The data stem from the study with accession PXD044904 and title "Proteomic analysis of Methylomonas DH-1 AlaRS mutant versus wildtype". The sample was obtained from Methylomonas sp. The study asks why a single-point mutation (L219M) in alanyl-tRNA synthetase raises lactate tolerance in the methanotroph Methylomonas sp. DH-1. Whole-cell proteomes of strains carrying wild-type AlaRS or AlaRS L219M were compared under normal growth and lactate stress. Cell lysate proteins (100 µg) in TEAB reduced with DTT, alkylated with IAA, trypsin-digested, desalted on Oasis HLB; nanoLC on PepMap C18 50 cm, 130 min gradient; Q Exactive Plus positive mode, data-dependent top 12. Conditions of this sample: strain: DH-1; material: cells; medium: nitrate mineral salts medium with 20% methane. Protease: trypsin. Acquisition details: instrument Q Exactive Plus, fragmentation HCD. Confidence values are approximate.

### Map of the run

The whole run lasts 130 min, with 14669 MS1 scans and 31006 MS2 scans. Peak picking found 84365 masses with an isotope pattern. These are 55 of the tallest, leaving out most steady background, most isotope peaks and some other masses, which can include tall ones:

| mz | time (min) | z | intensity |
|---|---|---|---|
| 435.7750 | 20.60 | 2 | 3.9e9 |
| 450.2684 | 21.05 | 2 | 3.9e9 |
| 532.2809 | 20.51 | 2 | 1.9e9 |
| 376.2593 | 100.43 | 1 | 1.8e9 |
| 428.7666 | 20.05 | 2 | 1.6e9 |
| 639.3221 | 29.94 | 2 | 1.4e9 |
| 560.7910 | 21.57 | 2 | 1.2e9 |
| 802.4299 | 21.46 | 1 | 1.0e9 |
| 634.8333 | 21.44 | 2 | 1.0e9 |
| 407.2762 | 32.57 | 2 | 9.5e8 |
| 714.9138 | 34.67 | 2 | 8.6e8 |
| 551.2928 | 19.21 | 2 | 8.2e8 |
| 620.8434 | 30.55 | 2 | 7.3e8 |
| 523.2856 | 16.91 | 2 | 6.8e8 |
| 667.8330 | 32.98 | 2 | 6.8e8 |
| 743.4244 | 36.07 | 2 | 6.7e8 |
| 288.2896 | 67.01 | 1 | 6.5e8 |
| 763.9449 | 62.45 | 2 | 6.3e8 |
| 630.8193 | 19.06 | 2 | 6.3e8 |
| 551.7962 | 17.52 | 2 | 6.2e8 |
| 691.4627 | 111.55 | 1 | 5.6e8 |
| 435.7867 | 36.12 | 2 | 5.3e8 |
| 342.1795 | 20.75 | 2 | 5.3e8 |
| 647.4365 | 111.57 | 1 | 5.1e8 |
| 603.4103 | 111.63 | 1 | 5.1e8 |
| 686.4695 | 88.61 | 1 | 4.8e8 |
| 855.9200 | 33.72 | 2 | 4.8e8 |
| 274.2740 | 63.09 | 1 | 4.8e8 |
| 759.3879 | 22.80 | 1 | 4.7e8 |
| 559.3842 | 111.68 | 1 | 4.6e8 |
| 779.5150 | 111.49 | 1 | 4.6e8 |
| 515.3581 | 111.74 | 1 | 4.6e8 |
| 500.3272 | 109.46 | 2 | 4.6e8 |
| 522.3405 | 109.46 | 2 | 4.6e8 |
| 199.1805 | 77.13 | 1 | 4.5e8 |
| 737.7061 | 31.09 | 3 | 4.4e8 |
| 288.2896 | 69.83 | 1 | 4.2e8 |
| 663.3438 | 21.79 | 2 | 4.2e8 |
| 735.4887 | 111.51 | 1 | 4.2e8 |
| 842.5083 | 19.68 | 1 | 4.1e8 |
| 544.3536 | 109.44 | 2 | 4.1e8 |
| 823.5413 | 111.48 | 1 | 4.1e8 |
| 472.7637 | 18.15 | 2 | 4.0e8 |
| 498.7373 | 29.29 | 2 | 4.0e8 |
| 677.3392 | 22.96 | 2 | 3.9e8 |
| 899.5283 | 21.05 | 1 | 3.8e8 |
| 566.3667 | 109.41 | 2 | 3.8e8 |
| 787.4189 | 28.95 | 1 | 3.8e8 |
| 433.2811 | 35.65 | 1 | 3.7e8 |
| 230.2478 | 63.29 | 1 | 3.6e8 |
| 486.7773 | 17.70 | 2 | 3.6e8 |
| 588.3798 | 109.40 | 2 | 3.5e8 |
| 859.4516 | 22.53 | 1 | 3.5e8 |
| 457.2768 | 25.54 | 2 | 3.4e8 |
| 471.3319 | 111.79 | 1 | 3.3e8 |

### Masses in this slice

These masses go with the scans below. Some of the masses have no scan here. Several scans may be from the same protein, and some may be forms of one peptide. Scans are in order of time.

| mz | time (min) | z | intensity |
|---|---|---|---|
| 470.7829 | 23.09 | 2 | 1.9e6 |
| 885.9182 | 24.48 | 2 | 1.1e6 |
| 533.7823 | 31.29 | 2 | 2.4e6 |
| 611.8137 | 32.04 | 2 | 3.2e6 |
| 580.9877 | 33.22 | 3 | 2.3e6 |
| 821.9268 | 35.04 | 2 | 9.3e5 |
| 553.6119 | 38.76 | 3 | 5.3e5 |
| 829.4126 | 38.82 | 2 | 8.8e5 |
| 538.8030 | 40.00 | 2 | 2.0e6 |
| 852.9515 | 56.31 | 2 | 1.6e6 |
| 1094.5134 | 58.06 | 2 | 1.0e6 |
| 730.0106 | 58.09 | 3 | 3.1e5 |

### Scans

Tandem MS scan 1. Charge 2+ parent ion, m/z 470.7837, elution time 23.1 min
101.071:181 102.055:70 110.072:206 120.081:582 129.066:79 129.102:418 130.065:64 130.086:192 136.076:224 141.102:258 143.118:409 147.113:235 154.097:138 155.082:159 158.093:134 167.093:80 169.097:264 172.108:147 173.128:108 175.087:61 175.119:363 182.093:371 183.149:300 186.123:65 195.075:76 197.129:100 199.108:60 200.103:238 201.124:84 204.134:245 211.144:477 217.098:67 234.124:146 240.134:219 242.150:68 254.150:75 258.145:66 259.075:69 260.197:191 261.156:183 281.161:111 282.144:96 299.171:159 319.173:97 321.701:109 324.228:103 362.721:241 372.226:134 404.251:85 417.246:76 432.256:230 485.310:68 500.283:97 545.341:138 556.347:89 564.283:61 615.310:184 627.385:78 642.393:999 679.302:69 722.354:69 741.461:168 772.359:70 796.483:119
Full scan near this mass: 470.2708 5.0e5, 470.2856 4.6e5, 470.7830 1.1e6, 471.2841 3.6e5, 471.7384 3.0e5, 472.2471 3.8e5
What it could be:
1. QAVPLLSGR	very strong
Annotated peaks: y1 (175.12) | y3 (319.17) | y4 (432.26) | y5 (545.34) | y6 (642.39) | y6++ (321.70) | y7 (741.46) | b2 (200.10) | b3 (299.17) | y1-NH3 (158.09) | y7-NH3++ (362.72) | b2-H2O (182.09) | b3-H2O (281.16) | b3-NH3 (282.14) | a1 (101.07) | a2 (172.11) | int(LSG-H2O) (240.13) | int(LSG) (258.15) | int(PLL) (324.23)

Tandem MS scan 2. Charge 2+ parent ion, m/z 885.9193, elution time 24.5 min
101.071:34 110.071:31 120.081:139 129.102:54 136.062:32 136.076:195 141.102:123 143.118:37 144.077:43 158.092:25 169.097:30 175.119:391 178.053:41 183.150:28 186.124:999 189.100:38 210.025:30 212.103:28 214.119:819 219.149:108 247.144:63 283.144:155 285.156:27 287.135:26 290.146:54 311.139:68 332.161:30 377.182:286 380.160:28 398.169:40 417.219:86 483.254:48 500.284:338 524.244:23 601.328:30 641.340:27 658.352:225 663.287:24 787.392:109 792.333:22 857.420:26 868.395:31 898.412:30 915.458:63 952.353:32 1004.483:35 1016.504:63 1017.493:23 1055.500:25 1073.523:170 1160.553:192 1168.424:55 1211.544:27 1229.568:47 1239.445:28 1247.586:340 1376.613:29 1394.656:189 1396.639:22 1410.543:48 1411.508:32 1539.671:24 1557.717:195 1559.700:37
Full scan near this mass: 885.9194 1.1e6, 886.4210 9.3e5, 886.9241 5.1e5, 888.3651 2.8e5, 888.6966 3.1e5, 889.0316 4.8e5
What it could be:
1. [Carbamidomethyl]-GVYFSSGTQEGTPIDR	moderate
Annotated peaks: y1 (175.12) | y2 (290.15) | y4 (500.28) | y5 (601.33) | y6 (658.35) | y7 (787.39) | y8 (915.46) | y9 (1016.50) | y10 (1073.52) | y11 (1160.55) | y12 (1247.59) | y13 (1394.66) | y14 (1557.72) | b2 (214.12) | b3 (377.18) | y1-NH3 (158.09) | y4-NH3 (483.25) | y12-H2O (1229.57) | a2 (186.12) | int(YF-CO) (283.14) | int(GTQ) (287.14) | int(YF) (311.14) | int(YFS-H2O) (380.16) | int(YFS) (398.17) | immonium Q (101.07) | immonium F (120.08) | immonium Y (136.08)

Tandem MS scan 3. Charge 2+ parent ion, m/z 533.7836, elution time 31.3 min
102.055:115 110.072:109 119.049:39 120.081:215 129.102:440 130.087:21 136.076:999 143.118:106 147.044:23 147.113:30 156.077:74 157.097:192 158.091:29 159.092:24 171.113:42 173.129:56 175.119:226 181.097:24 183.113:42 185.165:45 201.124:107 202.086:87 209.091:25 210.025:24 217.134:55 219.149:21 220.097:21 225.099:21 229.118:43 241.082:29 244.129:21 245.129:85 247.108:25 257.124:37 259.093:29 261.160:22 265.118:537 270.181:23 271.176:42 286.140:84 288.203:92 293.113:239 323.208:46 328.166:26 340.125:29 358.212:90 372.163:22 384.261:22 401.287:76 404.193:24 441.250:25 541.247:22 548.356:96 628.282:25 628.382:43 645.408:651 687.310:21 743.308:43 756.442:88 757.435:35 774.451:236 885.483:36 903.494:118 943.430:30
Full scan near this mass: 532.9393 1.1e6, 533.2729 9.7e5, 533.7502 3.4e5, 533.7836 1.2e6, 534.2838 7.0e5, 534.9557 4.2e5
What it could be:
1. YEEPFLLR	very strong
Annotated peaks: y1 (175.12) | y2 (288.20) | y3 (401.29) | y4 (548.36) | y5 (645.41) | y5++ (323.21) | y6 (774.45) | y7 (903.49) | b2 (293.11) | y1-NH3 (158.09) | y2-NH3 (271.18) | y3-NH3 (384.26) | y5-NH3 (628.38) | y6-H2O (756.44) | y7-H2O (885.48) | a2 (265.12) | int(PF-CO) (217.13) | int(EE-H2O) (241.08) | int(PF) (245.13) | int(EE) (259.09) | int(FL) (261.16) | int(PFL) (358.21) | immonium E (102.06) | immonium F (120.08) | immonium Y (136.08)

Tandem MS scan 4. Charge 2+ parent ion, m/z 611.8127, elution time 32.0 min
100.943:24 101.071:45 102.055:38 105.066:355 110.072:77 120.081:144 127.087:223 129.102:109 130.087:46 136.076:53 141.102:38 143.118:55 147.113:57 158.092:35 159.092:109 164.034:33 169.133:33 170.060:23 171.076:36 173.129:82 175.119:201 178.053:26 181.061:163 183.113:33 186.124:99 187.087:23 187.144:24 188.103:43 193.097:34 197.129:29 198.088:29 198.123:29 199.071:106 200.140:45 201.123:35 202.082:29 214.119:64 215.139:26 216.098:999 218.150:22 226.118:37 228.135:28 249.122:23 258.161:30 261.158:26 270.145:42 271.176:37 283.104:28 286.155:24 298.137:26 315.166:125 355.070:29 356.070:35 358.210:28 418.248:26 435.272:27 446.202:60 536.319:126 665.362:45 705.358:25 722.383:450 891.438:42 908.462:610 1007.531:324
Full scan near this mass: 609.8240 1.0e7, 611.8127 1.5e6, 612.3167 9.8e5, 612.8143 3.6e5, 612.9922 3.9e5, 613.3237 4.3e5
What it could be:
1. SQVWGETFLR	moderate
2. SQVWGETFIR	very weak
Mass alone cannot separate the I and L versions.
Annotated peaks, assuming the first: y1 (175.12) | y3 (435.27) | y4 (536.32) | y5 (665.36) | y6 (722.38) | y7 (908.46) | y8 (1007.53) | b2 (216.10) | b3 (315.17) | y1-NH3 (158.09) | y2-NH3 (271.18) | y3-NH3 (418.25) | y6-NH3 (705.36) | y7-NH3 (891.44) | b2-H2O (198.09) | b2-NH3 (199.07) | b3-NH3 (298.14) | a2 (188.10) | int(QV-CO) (200.14) | int(QV) (228.14) | int(TF) (249.12) | int(VW-CO) (258.16) | int(FL) (261.16) | int(VW) (286.16) | immonium Q (101.07) | immonium E (102.06) | immonium F (120.08) | immonium W (159.09)

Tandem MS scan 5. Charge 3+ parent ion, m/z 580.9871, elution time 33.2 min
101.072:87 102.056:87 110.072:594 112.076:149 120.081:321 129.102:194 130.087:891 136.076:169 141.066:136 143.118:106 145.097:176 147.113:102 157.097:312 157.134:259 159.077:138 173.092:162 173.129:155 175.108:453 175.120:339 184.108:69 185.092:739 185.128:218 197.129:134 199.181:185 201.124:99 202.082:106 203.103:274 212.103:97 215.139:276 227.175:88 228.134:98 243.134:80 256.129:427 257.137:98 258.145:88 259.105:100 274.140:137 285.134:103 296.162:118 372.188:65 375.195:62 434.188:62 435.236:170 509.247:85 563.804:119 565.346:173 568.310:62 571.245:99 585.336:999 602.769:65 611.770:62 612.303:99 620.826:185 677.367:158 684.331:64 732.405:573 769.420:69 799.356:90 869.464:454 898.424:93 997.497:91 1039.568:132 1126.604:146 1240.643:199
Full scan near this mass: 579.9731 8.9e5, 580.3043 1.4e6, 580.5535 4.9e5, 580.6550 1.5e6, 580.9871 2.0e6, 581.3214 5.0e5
What it could be:
1. TTALINSGLHFPLAER at M+1	very strong
Annotated peaks: y1 (175.12) | y3 (375.20) | y5 (585.34) | y6 (732.41) | y7 (869.46) | y7++ (435.24) | y9 (1039.57) | y10 (1126.60) | y10++ (563.80) | y11 (1240.64) | y11++ (620.83) | y12++ (677.37) | b2 (203.10) | b3 (274.14) | y5-NH3 (568.31) | b2-H2O (185.09) | b3-H2O (256.13) | a2 (175.11) | int(TA-CO) (145.10) | int(AL-CO) (157.13) | int(TA) (173.09) | int(AL) (185.13) | int(LI-CO) (199.18) | int(NS) (202.08) | int(LI) (227.18) | int(IN) (228.13) | int(HF-CO) (257.14) | int(SGL) (258.15) | int(NSG) (259.11) | int(HF) (285.13) | int(INSG) (372.19) | immonium E (102.06) | immonium H (110.07) | immonium F (120.08)

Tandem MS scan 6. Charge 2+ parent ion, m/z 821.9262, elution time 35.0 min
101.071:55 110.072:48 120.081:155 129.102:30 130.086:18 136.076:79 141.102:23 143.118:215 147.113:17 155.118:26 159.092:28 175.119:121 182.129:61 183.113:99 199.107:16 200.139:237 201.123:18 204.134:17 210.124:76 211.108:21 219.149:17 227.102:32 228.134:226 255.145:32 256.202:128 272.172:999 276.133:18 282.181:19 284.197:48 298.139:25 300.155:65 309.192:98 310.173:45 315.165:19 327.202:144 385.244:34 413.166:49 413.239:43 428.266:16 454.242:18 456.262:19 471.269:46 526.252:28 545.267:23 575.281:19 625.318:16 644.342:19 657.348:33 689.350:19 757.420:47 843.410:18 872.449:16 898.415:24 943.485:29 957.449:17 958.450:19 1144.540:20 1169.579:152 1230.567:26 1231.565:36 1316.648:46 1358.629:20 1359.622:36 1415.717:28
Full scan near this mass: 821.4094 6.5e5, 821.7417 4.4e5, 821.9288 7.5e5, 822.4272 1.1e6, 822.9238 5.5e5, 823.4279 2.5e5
What it could be:
1. QVVFPEADLVGTDPR	very strong
Annotated peaks: y1 (175.12) | y2 (272.17) | y5 (545.27) | y6 (644.34) | y7 (757.42) | y8 (872.45) | y9 (943.49) | y11 (1169.58) | y12 (1316.65) | y13 (1415.72) | b2 (228.13) | b3 (327.20) | y2-NH3 (255.15) | b2-H2O (210.12) | b2-NH3 (211.11) | b3-H2O (309.19) | b3-NH3 (310.17) | b4-H2O (456.26) | a1 (101.07) | a2 (200.14) | int(PE-CO) (199.11) | int(PE) (227.10) | int(PEA) (298.14) | int(ADL) (300.16) | int(PEAD) (413.17) | int(PEADL) (526.25) | int(PEADLV) (625.32) | immonium F (120.08)

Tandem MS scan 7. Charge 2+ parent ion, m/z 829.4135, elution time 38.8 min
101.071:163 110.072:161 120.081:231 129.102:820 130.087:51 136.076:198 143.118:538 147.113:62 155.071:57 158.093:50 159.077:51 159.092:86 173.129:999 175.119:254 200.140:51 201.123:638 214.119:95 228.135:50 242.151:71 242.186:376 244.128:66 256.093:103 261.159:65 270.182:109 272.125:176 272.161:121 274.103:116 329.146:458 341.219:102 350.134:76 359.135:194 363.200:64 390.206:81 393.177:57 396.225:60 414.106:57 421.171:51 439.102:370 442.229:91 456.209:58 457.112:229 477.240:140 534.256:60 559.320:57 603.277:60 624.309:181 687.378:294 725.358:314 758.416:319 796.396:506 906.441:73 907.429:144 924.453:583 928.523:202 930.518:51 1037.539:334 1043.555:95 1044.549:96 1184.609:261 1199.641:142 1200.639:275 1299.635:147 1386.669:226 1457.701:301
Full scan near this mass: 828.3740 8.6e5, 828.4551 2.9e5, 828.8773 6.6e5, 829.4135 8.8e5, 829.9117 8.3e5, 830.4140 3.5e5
What it could be:
1. TVASDFLQATFSTNR	very strong
Annotated peaks: y1 (175.12) | y3 (390.21) | y4 (477.24) | y5 (624.31) | y6 (725.36) | y7 (796.40) | y8 (924.45) | y9 (1037.54) | y10 (1184.61) | y11 (1299.64) | y12 (1386.67) | y13 (1457.70) | b2 (201.12) | b3 (272.16) | y1-NH3 (158.09) | y8-H2O (906.44) | y8-NH3 (907.43) | b5-H2O (456.21) | b6-H2O (603.28) | a2 (173.13) | int(AS) (159.08) | int(LQ) (242.15) | int(ASD-H2O) (256.09) | int(FL) (261.16) | int(ASD) (274.10) | int(SDF) (350.13) | int(ASDF) (421.17) | immonium Q (101.07) | immonium F (120.08)

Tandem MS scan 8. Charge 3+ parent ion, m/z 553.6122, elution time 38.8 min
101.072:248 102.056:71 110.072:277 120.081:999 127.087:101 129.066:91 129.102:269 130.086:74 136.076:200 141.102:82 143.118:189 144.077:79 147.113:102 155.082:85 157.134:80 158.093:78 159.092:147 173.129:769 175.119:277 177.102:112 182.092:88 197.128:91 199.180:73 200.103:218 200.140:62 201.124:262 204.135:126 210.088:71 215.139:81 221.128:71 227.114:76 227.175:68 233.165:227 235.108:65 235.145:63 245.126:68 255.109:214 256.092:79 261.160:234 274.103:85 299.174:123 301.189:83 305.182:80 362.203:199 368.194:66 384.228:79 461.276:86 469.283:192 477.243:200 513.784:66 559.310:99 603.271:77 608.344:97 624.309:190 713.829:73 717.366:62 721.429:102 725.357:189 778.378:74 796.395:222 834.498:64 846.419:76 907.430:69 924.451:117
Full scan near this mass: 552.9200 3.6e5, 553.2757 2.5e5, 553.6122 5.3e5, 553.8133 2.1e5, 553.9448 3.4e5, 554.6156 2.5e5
What it could be:
1. TVASDFLQATFSTNR at M+1	very strong
Annotated peaks: y1 (175.12) | y4 (477.24) | y5 (624.31) | y6 (725.36) | y7 (796.40) | y8 (924.45) | b2 (201.12) | y1-NH3 (158.09) | y7-H2O (778.38) | y8-NH3 (907.43) | b6-H2O (603.27) | a2 (173.13) | int(ASD-H2O) (256.09) | int(ASD) (274.10) | immonium Q (101.07) | immonium F (120.08)

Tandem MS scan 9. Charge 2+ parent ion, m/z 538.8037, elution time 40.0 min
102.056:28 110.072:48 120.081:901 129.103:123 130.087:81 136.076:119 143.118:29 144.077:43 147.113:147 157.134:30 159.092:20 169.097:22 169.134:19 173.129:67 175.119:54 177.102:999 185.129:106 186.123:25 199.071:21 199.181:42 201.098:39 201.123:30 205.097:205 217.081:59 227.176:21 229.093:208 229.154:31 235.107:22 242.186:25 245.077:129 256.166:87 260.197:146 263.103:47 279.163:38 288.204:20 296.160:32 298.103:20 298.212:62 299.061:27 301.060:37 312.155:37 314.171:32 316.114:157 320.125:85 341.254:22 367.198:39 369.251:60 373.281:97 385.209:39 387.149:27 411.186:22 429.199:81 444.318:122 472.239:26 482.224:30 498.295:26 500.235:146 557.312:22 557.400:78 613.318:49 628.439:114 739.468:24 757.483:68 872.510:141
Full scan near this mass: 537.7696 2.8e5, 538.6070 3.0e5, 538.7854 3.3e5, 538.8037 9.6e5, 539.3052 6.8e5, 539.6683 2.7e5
What it could be:
1. GFDEALALLK	very strong
Annotated peaks: y1 (147.11) | y2 (260.20) | y3 (373.28) | y4 (444.32) | y5 (557.40) | y6 (628.44) | y7 (757.48) | y8 (872.51) | b2 (205.10) | b3 (320.13) | y1-H2O (129.10) | y1-NH3 (130.09) | y2-H2O (242.19) | y7-H2O (739.47) | a2 (177.10) | int(AL-CO) (157.13) | int(AL) (185.13) | int(LL-CO) (199.18) | int(DE-CO) (217.08) | int(LL) (227.18) | int(FD-CO) (235.11) | int(DE) (245.08) | int(ALA) (256.17) | int(FD) (263.10) | int(EAL-H2O) (296.16) | int(DEA-H2O) (298.10) | int(LAL) (298.21) | int(EAL) (314.17) | int(DEA) (316.11) | int(ALAL) (369.25) | int(EALA) (385.21) | int(DEAL) (429.20) | immonium E (102.06) | immonium F (120.08)

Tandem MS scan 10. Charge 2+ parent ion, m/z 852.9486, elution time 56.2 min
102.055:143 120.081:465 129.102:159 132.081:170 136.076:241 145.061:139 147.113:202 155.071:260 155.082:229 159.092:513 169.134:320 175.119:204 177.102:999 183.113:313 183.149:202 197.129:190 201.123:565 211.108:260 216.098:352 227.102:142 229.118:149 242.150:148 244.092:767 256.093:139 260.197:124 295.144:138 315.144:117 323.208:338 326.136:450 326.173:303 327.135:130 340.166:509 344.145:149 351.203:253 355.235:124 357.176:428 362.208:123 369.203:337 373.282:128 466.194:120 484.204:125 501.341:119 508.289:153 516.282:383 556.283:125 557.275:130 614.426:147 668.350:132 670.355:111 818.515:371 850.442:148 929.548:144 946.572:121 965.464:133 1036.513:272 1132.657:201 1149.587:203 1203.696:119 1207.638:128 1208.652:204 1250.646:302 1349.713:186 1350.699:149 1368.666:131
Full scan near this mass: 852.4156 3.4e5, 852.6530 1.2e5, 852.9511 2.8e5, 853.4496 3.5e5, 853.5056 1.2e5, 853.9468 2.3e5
What it could be:
1. EVDASAWQGFLQLLK	very strong
Annotated peaks: y1 (147.11) | y2 (260.20) | y3 (373.28) | y4 (501.34) | y5 (614.43) | y7 (818.52) | y8 (946.57) | y9 (1132.66) | y10 (1203.70) | b2 (229.12) | b3 (344.15) | y1-H2O (129.10) | y8-NH3 (929.55) | b2-H2O (211.11) | b3-H2O (326.14) | b5-H2O (484.20) | a1 (102.06) | a2 (201.12) | int(LQL) (355.24) | immonium F (120.08) | immonium W (159.09)

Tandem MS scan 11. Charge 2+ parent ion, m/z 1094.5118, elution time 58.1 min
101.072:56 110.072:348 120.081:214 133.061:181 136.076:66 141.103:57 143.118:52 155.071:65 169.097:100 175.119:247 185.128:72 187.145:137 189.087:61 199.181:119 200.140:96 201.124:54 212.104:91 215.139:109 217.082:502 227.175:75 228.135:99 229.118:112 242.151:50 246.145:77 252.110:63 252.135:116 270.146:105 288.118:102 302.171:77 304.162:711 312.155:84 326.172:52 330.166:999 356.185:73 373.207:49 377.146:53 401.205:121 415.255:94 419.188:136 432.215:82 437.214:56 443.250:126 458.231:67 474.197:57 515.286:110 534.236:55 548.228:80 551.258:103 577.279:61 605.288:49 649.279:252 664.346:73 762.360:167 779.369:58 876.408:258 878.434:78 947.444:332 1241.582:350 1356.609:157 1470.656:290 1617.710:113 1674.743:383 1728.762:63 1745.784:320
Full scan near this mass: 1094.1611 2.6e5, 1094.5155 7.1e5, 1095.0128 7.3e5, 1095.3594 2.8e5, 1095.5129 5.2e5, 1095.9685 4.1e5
What it could be:
1. TDLIAGFNDFFANLTEDER	very strong
Annotated peaks: y1 (175.12) | y2 (304.16) | y3 (419.19) | y4 (548.23) | y5 (649.28) | y6 (762.36) | y7 (876.41) | y11 (1356.61) | y12 (1470.66) | y13 (1617.71) | y14 (1674.74) | y15 (1745.78) | b2 (217.08) | b3 (330.17) | b4 (443.25) | b9 (947.44) | b11 (1241.58) | y15-NH3 (1728.76) | b3-H2O (312.16) | a2 (189.09) | a3 (302.17) | a4 (415.26) | int(IA) (185.13) | int(LT-CO) (187.15) | int(LI-CO) (199.18) | int(NL-CO) (200.14) | int(DL-CO) (201.12) | int(LT) (215.14) | int(LI) (227.18) | int(NL) (228.14) | int(DL) (229.12) | int(IAG) (242.15) | int(FND) (377.15) | immonium F (120.08)

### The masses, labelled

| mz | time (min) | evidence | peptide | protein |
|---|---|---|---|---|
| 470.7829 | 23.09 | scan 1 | QAVPLLSGR | Type VI secretion protein (A0A177N9I9) |
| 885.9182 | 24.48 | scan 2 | [Carbamidomethyl]-GVYFSSGTQEGTPIDR (uncertain) | Type VI secretion protein (A0A177N9I9), if the peptide is right |
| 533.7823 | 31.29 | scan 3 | YEEPFLLR | Type VI secretion protein (A0A177N9I9) |
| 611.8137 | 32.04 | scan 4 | SQVWGETFLR (I or L uncertain) | Type VI secretion protein (A0A177N9I9) |
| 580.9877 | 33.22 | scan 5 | TTALINSGLHFPLAER at M+1 | Type VI secretion protein (A0A177N9I9) |
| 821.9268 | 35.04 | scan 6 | QVVFPEADLVGTDPR | Type VI secretion protein (A0A177N9I9) |
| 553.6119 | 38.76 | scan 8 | TVASDFLQATFSTNR at M+1 | Type VI secretion protein (A0A177N9I9) |
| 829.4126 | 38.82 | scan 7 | TVASDFLQATFSTNR | Type VI secretion protein (A0A177N9I9) |
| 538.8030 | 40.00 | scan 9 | GFDEALALLK | Type VI secretion protein (A0A177N9I9) |
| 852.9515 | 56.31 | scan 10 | EVDASAWQGFLQLLK | Type VI secretion protein (A0A177N9I9) |
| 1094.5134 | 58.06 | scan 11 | TDLIAGFNDFFANLTEDER | Type VI secretion protein (A0A177N9I9) |
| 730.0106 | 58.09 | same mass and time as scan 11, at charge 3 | TDLIAGFNDFFANLTEDER | Type VI secretion protein (A0A177N9I9) |

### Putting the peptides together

- Scans 1, 3, 4, 5, 6, 7, 8, 9, 10 and 11: 9 peptides of Type VI secretion protein (A1507_15800, A0A177N9I9, Methylomonas koyamae). These scans cover residues 106-115, 145-160, 200-214, 273-301, 359-381, 411-419 and 431-445 of its 1185 residues. Scan 2 may belong here too.